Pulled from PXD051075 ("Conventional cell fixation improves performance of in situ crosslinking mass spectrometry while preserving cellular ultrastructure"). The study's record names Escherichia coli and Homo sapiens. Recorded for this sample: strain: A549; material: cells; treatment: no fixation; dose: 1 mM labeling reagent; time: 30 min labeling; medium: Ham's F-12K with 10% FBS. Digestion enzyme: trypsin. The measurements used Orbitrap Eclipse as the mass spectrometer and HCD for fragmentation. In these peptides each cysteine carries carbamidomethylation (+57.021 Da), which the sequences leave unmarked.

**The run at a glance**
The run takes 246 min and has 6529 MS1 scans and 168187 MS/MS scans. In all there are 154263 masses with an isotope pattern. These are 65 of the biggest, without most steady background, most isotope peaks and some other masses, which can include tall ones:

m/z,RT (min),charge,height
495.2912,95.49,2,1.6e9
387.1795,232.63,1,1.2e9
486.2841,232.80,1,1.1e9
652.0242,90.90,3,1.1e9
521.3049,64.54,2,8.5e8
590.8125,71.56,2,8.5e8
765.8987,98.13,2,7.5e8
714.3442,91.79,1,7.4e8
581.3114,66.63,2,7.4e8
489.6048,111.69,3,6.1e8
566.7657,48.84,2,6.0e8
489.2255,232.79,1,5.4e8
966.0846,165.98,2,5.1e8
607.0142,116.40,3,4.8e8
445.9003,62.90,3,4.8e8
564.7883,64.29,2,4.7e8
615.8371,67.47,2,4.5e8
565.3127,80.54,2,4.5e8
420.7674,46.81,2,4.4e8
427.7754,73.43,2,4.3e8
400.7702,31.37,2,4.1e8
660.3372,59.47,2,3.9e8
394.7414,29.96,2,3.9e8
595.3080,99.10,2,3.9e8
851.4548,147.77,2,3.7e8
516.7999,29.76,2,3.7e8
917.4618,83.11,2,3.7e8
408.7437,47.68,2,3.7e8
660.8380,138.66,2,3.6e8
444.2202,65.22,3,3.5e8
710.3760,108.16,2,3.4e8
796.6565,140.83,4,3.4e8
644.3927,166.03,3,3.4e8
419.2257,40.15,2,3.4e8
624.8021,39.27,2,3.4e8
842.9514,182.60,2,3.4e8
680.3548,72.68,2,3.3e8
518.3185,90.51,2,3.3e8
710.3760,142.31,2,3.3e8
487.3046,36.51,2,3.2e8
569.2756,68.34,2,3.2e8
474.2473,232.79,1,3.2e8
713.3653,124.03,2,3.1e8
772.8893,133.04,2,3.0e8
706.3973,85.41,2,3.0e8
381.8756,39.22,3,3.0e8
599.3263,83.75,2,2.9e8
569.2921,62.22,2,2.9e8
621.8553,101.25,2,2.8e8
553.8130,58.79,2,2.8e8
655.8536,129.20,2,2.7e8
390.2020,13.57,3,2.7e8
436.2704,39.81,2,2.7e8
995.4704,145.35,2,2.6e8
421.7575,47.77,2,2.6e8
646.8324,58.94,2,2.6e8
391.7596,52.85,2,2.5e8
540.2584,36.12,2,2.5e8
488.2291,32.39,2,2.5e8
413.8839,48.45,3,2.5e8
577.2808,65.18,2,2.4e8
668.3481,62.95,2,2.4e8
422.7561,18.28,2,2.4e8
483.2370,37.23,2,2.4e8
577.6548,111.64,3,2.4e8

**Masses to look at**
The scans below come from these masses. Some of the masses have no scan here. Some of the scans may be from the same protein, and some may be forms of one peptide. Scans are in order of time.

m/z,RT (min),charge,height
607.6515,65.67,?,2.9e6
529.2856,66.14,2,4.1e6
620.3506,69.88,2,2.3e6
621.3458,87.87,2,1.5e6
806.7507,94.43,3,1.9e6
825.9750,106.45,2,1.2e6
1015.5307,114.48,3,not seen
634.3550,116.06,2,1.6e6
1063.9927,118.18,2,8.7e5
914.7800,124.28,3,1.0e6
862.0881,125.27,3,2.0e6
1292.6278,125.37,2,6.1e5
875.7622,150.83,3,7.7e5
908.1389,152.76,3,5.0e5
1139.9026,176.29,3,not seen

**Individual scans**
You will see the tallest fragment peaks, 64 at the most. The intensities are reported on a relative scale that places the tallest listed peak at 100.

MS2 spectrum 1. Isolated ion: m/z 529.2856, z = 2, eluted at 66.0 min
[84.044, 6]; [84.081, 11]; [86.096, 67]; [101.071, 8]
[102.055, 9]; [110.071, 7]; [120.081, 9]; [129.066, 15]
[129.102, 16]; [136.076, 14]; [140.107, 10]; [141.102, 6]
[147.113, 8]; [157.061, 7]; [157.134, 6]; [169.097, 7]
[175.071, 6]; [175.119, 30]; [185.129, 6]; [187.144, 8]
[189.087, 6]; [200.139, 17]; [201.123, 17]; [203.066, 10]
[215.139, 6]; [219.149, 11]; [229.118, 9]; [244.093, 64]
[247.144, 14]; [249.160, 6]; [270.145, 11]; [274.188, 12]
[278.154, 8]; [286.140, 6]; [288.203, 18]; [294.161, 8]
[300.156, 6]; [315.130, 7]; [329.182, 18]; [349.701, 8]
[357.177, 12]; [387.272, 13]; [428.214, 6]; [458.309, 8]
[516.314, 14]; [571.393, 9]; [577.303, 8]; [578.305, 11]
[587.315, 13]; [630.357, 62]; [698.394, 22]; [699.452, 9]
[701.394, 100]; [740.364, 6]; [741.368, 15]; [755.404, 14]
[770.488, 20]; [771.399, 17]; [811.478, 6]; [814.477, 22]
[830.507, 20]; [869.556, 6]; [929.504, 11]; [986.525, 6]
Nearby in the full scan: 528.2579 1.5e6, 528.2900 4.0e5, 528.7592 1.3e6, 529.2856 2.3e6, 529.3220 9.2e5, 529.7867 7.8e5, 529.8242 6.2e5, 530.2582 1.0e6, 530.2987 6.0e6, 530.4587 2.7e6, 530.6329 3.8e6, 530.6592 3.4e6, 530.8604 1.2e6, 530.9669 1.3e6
Peak identities:
175.119 y1
274.188 y2
387.272 y3
516.314 y4
630.357 y5
701.394 y6
814.477 y7
929.504 y8
986.525 y9
129.066 b2
244.093 b3
357.177 b4
428.214 b5
101.071 a2
329.182 a4
157.134 int(LA-CO)
185.129 int(LA)
201.123 int(DL-CO)
229.118 int(DL)
286.140 int(GDL)
300.156 int(DLA)
315.130 int(ANE)
84.044 Imm-E-H2O
86.096 Imm-L/I
102.055 Imm-E
Proposed sequence: AGDLANELVR
How sure: 0.99
Source protein: Tensin-3 (TNS3, Q68CZ2)

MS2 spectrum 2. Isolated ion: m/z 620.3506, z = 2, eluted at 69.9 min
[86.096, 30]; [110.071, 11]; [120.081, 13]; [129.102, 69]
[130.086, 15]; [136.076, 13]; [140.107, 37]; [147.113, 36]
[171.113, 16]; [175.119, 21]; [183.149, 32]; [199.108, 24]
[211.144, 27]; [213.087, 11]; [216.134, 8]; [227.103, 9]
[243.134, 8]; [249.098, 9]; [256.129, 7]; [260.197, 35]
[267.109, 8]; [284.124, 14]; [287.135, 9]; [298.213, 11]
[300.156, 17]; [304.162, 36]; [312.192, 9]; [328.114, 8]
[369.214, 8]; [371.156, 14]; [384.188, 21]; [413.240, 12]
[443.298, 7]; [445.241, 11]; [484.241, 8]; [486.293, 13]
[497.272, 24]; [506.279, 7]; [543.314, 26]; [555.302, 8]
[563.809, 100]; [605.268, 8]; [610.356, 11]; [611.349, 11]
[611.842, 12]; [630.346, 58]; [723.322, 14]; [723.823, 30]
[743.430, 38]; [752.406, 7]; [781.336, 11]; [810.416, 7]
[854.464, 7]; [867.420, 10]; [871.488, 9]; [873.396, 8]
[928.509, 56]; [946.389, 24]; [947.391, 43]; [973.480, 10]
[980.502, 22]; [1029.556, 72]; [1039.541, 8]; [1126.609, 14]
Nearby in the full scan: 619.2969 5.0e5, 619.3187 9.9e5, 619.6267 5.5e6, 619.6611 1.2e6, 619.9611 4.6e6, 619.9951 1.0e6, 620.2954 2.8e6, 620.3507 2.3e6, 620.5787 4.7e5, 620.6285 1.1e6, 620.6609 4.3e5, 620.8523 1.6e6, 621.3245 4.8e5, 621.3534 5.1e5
Peak identities:
147.113 y1
260.197 y2
486.293 y4
543.314 y5
630.346 y6
743.430 y7
871.488 y8
928.509 y9
1029.556 y10
1126.609 y11
563.809 y11^2+
211.144 b2
312.192 b3
369.214 b4
497.272 b5
610.356 b6
980.502 b10
129.102 y1-H2O
130.086 y1-NH3
854.464 y8-NH3
506.279 y10-H2O^2+
555.302 y11-NH3^2+
183.149 a2
611.349 precursor-H2O^2+
611.842 precursor-NH3^2+
171.113 int(PT-CO)
199.108 int(PT)
227.103 int(PE)
243.134 int(EI)
256.129 int(PTG)
284.124 int(GPE)
287.135 int(TGQ)
371.156 int(SGPE)
384.188 int(PTGQ)
86.096 Imm-L/I
Proposed sequence: LPTGQISGPEIK
How sure: 0.99
Source protein: Neuroblast differentiation-associated protein AHNAK (AHNAK, Q09666)

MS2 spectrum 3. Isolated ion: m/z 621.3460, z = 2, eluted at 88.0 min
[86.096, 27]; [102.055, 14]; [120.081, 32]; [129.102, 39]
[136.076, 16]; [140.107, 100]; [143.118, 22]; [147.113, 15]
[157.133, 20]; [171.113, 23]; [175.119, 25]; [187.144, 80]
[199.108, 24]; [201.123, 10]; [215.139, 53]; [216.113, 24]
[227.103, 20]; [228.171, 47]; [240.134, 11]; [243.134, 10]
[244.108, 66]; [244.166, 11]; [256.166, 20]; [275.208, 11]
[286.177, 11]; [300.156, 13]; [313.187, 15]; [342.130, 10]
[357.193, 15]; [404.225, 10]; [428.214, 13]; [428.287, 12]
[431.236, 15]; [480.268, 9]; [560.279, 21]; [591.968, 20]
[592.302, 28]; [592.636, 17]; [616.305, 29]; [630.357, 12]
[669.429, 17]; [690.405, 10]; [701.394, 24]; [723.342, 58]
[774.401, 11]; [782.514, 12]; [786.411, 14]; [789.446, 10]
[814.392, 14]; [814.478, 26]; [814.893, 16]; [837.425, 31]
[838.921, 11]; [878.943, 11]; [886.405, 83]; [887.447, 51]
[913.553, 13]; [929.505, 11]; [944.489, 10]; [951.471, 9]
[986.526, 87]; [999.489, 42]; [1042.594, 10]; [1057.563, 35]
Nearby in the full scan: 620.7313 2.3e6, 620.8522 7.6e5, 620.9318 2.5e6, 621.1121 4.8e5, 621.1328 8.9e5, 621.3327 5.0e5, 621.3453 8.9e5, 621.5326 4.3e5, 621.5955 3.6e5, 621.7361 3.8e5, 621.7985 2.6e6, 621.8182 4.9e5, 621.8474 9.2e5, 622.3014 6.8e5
Compared with scan 1, this peptide measures about 184.12 Da heavier. Recurring here: that scan's y1, y5, y6, y7, y8 and y9. Moved by the same mass: scan 1's b2 to 313.187 (b3 here), b3 to 428.214 (b4 here).
Peak identities:
175.119 y1
630.357 y5
701.394 y6
814.478 y7
929.505 y8
986.526 y9
1057.563 y10
256.166 b2
313.187 b3
428.214 b4
951.471 b9-NH3
157.133 a1
228.171 a2
300.156 int(DLA)
86.096 Imm-L/I
102.055 Imm-E
Proposed sequence: K(+56.03)AGDLANELVR
How sure: 0.90
Source protein: Tensin-3 (TNS3, Q68CZ2)

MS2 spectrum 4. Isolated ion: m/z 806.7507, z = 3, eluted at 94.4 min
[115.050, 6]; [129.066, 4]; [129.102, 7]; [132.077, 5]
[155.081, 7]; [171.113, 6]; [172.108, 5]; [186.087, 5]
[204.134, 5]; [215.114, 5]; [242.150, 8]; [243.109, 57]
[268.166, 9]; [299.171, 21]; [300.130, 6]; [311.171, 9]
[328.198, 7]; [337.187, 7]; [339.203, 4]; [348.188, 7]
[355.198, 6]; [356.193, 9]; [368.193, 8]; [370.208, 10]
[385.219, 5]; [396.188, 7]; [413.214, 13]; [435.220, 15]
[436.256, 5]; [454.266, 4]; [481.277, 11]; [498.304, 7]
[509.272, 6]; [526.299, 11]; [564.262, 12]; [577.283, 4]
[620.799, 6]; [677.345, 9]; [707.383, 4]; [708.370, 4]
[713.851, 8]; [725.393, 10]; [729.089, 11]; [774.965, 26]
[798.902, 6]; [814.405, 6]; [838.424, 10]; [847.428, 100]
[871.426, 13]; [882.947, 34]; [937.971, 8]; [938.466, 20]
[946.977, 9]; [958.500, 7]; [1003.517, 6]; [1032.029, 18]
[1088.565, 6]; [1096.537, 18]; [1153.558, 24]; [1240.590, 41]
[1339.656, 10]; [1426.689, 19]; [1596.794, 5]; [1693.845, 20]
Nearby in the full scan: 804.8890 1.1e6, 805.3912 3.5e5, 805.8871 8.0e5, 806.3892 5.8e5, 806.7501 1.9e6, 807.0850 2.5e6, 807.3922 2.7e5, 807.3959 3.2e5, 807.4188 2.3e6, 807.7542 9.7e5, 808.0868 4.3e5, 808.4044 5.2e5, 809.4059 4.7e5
Peak identities:
204.134 y2
348.188 y4
435.220 y5
564.262 y6
677.345 y7
814.405 y8
871.426 y9
1096.537 y11
1153.558 y12
577.283 y12^2+
1240.590 y13
620.799 y13^2+
1339.656 y14
1426.689 y15
713.851 y15^2+
1596.794 y17
798.902 y17^2+
1693.845 y18
847.428 y18^2+
882.947 y19^2+
946.977 y20^2+
1003.517 y21^2+
1032.029 y22^2+
1088.565 y23^2+
115.050 b2
243.109 b3
356.193 b4
413.214 b5
526.299 b6
725.393 b8
129.102 y1-H2O
838.424 y18-H2O^2+
937.971 y20-H2O^2+
938.466 y20-NH3^2+
396.188 b5-NH3
509.272 b6-NH3
707.383 b8-H2O
708.370 b8-NH3
215.114 a3
328.198 a4
385.219 a5
498.304 a6
155.081 int(PG)
171.113 int(IG)
186.087 int(GQ)
242.150 int(QI)
268.166 int(PGL)
299.171 int(GQI)
339.203 int(APGL)
355.198 int(PGLS)
370.208 int(GLQA)
454.266 int(PGLSV)
Proposed sequence: GGQIGLQAPGLSVSGPQGHLESGSGK
How sure: 0.99
Source protein: Neuroblast differentiation-associated protein AHNAK (AHNAK, Q09666)

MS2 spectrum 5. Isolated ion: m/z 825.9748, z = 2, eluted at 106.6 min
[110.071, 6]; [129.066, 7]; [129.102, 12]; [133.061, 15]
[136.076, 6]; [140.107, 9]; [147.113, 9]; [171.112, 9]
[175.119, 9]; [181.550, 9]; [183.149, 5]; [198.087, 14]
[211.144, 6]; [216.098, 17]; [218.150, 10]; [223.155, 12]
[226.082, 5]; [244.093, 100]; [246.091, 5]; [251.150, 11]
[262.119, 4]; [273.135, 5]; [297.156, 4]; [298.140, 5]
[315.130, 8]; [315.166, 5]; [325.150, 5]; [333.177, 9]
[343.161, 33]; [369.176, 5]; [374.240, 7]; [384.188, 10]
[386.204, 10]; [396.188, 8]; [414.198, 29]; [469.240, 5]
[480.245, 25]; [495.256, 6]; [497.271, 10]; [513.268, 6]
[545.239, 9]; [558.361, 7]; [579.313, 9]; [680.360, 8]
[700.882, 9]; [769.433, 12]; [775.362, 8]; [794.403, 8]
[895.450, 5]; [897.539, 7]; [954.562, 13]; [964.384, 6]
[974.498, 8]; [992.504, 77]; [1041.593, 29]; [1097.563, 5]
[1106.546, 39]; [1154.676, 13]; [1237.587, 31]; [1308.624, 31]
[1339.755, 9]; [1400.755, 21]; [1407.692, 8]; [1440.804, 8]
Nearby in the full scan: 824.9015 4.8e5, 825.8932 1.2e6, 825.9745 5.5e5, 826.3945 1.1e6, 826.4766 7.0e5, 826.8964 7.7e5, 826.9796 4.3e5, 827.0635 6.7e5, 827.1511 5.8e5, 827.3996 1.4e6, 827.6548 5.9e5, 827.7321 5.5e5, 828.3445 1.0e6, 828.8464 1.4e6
Compared with scan 2, this peptide measures about 411.25 Da heavier. Shared peaks include scan 2's b2, b5 and y1. Moved by the same mass: that scan's y4 to 897.539 (y8 here), y5 to 954.562 (y9 here), y6 to 1041.593 (y10 here), y7 to 1154.676 (y11 here), y9 to 1339.755 (y13 here).
Peak identities:
147.113 y1
374.240 y4
558.361 y5
897.539 y8
954.562 y9
1041.593 y10
1154.676 y11
1339.755 y13
1440.804 y14
769.433 y15^2+
211.144 b2
497.271 b5
129.102 y1-H2O
480.245 b5-NH3
680.360 b7-NH3
183.149 a2
Proposed sequence: LPTGQISGPEIK(+56.03)GGLK
How sure: 0.90
Source protein: Neuroblast differentiation-associated protein AHNAK (AHNAK, Q09666)

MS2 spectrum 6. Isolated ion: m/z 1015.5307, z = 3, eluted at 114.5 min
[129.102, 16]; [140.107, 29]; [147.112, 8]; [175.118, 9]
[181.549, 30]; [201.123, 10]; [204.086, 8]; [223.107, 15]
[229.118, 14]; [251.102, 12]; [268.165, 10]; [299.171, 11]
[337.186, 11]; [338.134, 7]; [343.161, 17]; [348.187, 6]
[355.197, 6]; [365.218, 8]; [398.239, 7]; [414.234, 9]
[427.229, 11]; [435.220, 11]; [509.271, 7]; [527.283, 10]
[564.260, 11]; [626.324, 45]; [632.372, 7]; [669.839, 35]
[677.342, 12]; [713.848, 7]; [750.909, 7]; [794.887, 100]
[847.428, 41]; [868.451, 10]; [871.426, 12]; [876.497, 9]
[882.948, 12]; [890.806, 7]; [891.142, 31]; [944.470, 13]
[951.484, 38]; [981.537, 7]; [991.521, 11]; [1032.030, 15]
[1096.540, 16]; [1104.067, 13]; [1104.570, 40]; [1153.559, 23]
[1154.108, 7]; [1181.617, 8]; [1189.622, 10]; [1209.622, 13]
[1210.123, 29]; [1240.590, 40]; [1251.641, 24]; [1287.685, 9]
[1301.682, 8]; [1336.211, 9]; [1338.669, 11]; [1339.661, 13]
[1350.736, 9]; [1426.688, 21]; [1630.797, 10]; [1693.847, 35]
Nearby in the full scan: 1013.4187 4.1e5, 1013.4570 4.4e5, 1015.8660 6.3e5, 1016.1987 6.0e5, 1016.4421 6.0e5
Peak identities:
147.112 y1
348.187 y4
435.220 y5
564.260 y6
677.342 y7
871.426 y9
1096.540 y11
1153.559 y12
1240.590 y13
1339.661 y14
1426.688 y15
713.848 y15^2+
1693.847 y18
847.428 y18^2+
882.948 y19^2+
1032.030 y22^2+
1209.622 y26^2+
1301.682 y27^2+
229.118 b2
343.161 b4
868.451 b9
981.537 b10
1350.736 b14
129.102 y1-H2O
201.123 a2
268.165 int(PGL)
299.171 int(K(+56.03)GG)
355.197 int(PGLS)
398.239 int(GGVK(+56.03))
427.229 int(K(+56.03)GGQ)
1210.123 y26^2+ isotope
Proposed sequence: VEGGVK(+56.03)GGQIGLQAPGLSVSGPQGHLESGSGK selected as M+1
How sure: 0.90
Source protein: Neuroblast differentiation-associated protein AHNAK (AHNAK, Q09666)

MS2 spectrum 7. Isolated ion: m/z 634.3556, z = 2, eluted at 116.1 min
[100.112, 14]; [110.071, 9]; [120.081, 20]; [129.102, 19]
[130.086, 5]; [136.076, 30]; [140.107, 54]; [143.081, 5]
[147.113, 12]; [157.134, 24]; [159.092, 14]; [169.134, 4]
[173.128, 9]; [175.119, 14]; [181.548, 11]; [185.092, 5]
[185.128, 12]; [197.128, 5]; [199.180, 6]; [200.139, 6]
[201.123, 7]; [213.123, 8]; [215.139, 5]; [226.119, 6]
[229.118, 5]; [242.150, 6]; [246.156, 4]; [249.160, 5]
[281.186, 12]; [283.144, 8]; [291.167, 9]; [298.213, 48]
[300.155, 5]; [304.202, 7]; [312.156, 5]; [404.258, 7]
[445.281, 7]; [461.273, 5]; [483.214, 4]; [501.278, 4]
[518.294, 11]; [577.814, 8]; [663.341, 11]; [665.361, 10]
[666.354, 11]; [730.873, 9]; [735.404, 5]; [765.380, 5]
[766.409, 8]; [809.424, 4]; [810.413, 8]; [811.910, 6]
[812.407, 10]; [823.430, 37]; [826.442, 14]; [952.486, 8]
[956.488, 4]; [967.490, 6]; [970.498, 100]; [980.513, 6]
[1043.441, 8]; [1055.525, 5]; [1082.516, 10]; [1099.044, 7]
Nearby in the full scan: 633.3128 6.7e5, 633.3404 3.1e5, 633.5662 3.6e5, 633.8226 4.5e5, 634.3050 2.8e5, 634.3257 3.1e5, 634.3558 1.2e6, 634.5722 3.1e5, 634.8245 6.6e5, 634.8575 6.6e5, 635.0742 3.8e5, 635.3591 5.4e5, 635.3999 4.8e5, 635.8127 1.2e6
Peak identities:
147.113 y1
291.167 y3
461.273 y5
518.294 y6
665.361 y7
766.409 y8
823.430 y9
970.498 y10
577.814 y11^2+
298.213 b2
445.281 b3
129.102 y1-H2O
130.086 y1-NH3
952.486 y10-H2O
281.186 b2-NH3
120.081 Imm-F
Proposed sequence: LK(+56.03)FGTFGGLGSK
How sure: 0.90
Source protein: Neuroblast differentiation-associated protein AHNAK (AHNAK, Q09666)

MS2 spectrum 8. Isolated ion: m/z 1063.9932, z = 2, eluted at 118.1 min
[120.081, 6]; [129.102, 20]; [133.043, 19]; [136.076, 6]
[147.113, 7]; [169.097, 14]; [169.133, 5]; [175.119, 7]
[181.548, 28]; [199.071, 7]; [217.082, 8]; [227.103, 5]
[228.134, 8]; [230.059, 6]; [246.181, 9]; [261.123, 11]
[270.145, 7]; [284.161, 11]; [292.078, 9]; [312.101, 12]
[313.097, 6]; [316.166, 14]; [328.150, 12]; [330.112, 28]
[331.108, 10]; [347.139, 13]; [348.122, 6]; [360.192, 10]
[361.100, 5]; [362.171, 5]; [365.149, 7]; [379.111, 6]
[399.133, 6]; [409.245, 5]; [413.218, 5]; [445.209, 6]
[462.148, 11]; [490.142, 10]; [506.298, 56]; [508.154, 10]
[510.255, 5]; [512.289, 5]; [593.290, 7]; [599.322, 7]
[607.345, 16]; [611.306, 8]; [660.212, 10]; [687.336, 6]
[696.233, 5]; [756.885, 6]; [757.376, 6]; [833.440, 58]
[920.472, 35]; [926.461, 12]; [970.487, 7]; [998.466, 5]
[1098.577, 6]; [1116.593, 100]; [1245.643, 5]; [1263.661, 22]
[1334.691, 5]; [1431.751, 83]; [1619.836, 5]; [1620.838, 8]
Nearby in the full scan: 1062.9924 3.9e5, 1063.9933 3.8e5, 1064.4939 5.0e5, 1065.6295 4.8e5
Peak identities:
147.113 y1
246.181 y2
409.245 y3
506.298 y4
607.345 y5
833.440 y7
920.472 y8
1116.593 y10
1263.661 y11
1334.691 y12
1431.751 y13
1619.836 y15
217.082 b2
348.122 b3
508.154 b4
696.233 b6
129.102 y1-H2O
1098.577 y10-H2O
1245.643 y11-H2O
199.071 b2-H2O
330.112 b3-H2O
490.142 b4-H2O
169.097 int(PA)
227.103 int(PE)
261.123 int(PY)
270.145 int(TPA)
284.161 int(PVS)
292.078 int(MC)
316.166 int(PAF)
328.150 int(PET)
360.192 int(PYV)
361.100 int(SMC-H2O)
362.171 int(TPY)
379.111 int(SMC)
413.218 int(PAFP)
510.255 int(PVSPE)
512.289 int(PAFPV)
599.322 int(PAFPVS)
611.306 int(PVSPET)
687.336 int(PETPYV)
120.081 Imm-F
133.043 Imm-C(cam)
136.076 Imm-Y
1620.838 y15 isotope
Proposed sequence: ESMCSTPAFPVSPETPYVK
How sure: 0.99
Source protein: Tensin-3 (TNS3, Q68CZ2)

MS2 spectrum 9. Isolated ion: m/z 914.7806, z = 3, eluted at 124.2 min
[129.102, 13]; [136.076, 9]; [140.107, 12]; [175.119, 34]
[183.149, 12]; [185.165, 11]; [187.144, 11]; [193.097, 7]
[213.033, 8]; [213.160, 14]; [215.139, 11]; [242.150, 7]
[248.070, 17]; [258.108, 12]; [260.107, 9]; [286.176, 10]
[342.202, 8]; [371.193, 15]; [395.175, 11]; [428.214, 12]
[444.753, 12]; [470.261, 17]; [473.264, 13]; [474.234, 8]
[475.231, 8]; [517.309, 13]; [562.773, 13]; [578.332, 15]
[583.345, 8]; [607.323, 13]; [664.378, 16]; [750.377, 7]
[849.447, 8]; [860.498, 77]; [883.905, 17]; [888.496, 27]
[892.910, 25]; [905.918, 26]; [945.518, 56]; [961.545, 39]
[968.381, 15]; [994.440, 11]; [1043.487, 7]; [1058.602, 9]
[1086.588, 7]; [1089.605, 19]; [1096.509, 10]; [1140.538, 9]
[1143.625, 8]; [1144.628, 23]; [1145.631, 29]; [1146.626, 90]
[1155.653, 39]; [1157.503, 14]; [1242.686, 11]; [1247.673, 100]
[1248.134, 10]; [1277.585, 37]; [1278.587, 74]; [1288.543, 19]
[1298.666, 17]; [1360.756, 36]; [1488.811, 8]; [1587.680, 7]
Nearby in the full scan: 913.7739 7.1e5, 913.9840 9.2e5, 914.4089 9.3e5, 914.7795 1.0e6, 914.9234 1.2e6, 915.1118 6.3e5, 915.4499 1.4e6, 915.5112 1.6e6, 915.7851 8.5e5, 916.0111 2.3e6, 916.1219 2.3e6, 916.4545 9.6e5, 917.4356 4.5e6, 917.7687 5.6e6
Peak identities:
175.119 y1
607.323 y5
888.496 y7
444.753 y7^2+
945.518 y8
473.264 y8^2+
1058.602 y9
1155.653 y10
578.332 y10^2+
1242.686 y11
1248.134 y23^2+
248.070 b2
1096.509 b10
1587.680 b15
470.261 int(PK(+56.03)ST)
Proposed sequence: SCPETLTHAVGMSESPIGPK(+56.03)STMLR
How sure: 0.35
Source protein: Tensin-3 (TNS3, Q68CZ2), if the peptide is right

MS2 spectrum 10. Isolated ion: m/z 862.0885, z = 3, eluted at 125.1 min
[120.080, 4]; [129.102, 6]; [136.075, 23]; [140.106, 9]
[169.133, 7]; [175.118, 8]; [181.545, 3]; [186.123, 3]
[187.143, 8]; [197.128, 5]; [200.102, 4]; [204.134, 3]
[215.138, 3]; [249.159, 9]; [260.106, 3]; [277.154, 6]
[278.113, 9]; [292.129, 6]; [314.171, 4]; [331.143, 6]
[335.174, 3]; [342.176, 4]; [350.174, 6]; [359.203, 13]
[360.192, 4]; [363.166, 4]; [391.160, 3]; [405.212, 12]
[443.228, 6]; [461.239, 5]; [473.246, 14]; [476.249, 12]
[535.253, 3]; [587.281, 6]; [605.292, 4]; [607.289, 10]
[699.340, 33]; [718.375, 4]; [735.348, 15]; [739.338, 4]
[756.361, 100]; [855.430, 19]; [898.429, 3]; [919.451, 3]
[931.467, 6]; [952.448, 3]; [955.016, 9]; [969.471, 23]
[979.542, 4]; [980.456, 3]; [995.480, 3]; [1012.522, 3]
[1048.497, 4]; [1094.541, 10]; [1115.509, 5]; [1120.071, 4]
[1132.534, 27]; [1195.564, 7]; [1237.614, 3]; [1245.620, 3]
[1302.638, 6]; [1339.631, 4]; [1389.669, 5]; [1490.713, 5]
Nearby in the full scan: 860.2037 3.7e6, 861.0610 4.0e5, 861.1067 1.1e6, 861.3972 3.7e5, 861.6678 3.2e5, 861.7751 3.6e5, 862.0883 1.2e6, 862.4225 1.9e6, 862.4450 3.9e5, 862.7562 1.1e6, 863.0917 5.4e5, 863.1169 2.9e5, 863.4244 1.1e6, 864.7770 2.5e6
Peak identities:
175.118 y1
359.203 y3
473.246 y4
699.340 y6
350.174 y6^2+
756.361 y7
855.430 y8
969.471 y9
1132.534 y10
1245.620 y11
1302.638 y12
1389.669 y13
1490.713 y14
277.154 b2
405.212 b3
476.249 b4
607.289 b5
735.348 b6
931.467 b8
1094.541 b9
1339.631 b12
342.176 y3-NH3
739.338 y7-NH3
952.448 y9-NH3
1115.509 y10-NH3
249.159 a2
169.133 int(PV-CO)
197.128 int(PV)
200.102 int(QA)
260.106 int(MQ)
278.113 int(YN)
292.129 int(YQ)
331.143 int(QAM)
360.192 int(PVY)
363.166 int(YQA)
461.239 int(PVYT)
605.292 int(PVYTSG)
136.075 Imm-Y
Proposed sequence: LYQAMQPVYTSGIYNVGPENPSR
How sure: 0.99
Source protein: Tensin-3 (TNS3, Q68CZ2)

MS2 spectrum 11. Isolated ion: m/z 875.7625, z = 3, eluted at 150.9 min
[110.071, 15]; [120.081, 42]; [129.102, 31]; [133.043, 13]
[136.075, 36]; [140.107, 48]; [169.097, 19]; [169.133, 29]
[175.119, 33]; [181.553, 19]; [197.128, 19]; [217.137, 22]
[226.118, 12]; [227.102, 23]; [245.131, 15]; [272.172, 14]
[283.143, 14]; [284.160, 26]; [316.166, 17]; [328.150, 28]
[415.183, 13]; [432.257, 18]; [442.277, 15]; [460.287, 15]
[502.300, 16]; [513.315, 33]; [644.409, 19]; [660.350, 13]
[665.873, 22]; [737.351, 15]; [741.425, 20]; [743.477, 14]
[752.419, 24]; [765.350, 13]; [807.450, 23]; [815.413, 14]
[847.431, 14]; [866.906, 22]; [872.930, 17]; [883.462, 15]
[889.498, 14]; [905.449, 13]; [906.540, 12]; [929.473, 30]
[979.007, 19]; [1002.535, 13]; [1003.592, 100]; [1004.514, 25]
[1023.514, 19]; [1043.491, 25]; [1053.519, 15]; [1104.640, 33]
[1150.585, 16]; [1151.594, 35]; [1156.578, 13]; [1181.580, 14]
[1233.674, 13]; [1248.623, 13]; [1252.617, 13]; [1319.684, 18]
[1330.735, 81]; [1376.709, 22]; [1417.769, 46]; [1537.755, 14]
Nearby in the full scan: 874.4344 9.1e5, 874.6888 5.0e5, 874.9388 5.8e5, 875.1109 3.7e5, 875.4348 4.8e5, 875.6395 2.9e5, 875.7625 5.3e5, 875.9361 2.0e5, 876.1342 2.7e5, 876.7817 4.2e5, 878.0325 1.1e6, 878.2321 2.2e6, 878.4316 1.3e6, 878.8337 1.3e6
Peak identities:
175.119 y1
460.287 y4
644.409 y5
743.477 y6
906.540 y7
1003.592 y8
502.300 y8^2+
1104.640 y9
1233.674 y10
1330.735 y11
665.873 y11^2+
1417.769 y12
807.450 y14^2+
442.277 y4-H2O
284.160 int(PVS)
316.166 int(PAF)
328.150 int(PET)
415.183 int(SPET)
120.081 Imm-F
133.043 Imm-C(cam)
136.075 Imm-Y
Proposed sequence: ESMCSTPAFPVSPETPYVK(+56.03)TALR selected as M+1
How sure: 0.90
Source protein: Tensin-3 (TNS3, Q68CZ2)

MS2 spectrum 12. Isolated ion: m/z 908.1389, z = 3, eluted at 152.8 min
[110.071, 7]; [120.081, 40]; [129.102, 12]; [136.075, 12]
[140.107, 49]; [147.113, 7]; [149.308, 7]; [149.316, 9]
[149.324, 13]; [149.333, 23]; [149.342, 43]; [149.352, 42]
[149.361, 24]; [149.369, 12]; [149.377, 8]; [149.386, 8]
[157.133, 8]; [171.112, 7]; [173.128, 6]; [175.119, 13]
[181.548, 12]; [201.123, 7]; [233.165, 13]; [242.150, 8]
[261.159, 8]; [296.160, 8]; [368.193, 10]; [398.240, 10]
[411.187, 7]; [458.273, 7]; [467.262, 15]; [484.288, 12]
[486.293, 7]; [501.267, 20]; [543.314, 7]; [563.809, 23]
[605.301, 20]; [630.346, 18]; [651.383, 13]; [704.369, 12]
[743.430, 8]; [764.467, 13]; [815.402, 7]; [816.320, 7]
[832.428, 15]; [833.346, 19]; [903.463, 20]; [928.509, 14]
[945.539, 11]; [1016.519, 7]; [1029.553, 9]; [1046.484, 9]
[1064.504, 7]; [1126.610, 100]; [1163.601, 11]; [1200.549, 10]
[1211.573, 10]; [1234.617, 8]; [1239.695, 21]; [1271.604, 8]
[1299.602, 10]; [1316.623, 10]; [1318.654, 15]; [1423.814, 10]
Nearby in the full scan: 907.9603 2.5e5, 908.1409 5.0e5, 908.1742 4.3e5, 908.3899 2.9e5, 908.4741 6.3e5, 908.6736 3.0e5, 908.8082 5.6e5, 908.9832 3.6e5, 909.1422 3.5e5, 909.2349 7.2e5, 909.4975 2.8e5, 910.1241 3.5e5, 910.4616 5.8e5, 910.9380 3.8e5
Peak identities:
147.113 y1
486.293 y4
543.314 y5
630.346 y6
743.430 y7
928.509 y9
1029.553 y10
1126.610 y11
563.809 y11^2+
1239.695 y12
1423.814 y13
945.539 y18^2+
833.346 b8
1299.602 b13
129.102 y1-H2O
816.320 b8-NH3
1271.604 a13
368.193 int(PGVN)
398.240 int(NVK(+56.03))
467.262 int(PGVNV)
651.383 int(PGVNVK(+56.03))
Proposed sequence: SSGCDVNLPGVNVK(+56.03)LPTGQISGPEIK
How sure: 0.40
Source protein: Neuroblast differentiation-associated protein AHNAK (AHNAK, Q09666), if the peptide is right

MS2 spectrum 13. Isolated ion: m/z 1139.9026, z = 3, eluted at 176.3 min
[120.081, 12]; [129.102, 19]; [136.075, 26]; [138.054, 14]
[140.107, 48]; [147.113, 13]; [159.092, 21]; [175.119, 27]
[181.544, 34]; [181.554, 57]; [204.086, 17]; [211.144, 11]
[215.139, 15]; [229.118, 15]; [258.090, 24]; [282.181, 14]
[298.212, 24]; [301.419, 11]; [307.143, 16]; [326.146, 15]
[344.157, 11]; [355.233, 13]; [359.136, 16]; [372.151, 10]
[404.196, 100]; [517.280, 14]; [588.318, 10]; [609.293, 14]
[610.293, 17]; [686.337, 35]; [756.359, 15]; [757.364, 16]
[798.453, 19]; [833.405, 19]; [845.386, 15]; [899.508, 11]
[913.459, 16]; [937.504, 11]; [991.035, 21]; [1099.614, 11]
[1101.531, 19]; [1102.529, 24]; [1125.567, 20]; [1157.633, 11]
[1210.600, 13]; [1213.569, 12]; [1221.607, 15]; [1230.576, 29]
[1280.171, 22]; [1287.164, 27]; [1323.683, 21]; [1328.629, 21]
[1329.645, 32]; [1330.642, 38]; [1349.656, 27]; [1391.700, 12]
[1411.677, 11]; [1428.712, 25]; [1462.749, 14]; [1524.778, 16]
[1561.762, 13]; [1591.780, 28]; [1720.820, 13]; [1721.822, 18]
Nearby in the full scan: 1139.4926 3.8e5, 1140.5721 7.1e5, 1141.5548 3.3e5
Peak identities:
147.113 y1
307.143 y2
404.196 y3
517.280 y4
588.318 y5
798.453 y7
899.508 y8
1099.614 y10
1524.778 y13
1287.164 y23^2+
298.212 b2
355.233 b3
845.386 b7
129.102 y1-H2O
282.181 int(PLA)
120.081 Imm-F
136.075 Imm-Y
Proposed sequence: LK(+56.03)GCSNEPYFGSLTALVCQHSITPLALPCK
How sure: 0.40
Source protein: Tensin-3 (TNS3, Q68CZ2), if the peptide is right

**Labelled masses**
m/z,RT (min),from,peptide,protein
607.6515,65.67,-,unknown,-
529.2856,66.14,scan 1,AGDLANELVR,TNS3
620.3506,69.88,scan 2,LPTGQISGPEIK,AHNAK
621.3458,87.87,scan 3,K(+56.03)AGDLANELVR,TNS3
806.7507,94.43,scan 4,GGQIGLQAPGLSVSGPQGHLESGSGK,AHNAK
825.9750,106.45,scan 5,LPTGQISGPEIK(+56.03)GGLK,AHNAK
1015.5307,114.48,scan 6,VEGGVK(+56.03)GGQIGLQAPGLSVSGPQGHLESGSGK selected as M+1,AHNAK
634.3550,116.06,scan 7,LK(+56.03)FGTFGGLGSK,AHNAK
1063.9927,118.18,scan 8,ESMCSTPAFPVSPETPYVK,TNS3
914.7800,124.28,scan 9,SCPETLTHAVGMSESPIGPK(+56.03)STMLR (only a guess),"TNS3, if the peptide is right"
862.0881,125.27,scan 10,LYQAMQPVYTSGIYNVGPENPSR,TNS3
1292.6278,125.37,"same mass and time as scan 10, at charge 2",LYQAMQPVYTSGIYNVGPENPSR,TNS3
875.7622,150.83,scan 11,ESMCSTPAFPVSPETPYVK(+56.03)TALR selected as M+1,TNS3
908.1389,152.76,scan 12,SSGCDVNLPGVNVK(+56.03)LPTGQISGPEIK (only a guess),"AHNAK, if the peptide is right"
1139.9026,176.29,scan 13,LK(+56.03)GCSNEPYFGSLTALVCQHSITPLALPCK (only a guess),"TNS3, if the peptide is right"

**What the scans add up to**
- Scans 1, 3, 8, 10 and 11: 5 peptides of Tensin-3 (TNS3, Q68CZ2). These scans cover residues 203-225, 839-861 and 1225-1235 of its 1445 residues. Scans 9 and 13 may belong here too.
- Scans 2, 4, 5, 6 and 7: 5 peptides of Neuroblast differentiation-associated protein AHNAK (AHNAK, Q09666). These scans cover residues 5513-5528, 5624-5655 and 5820-5831 of its 5890 residues. Scan 12 may belong here too.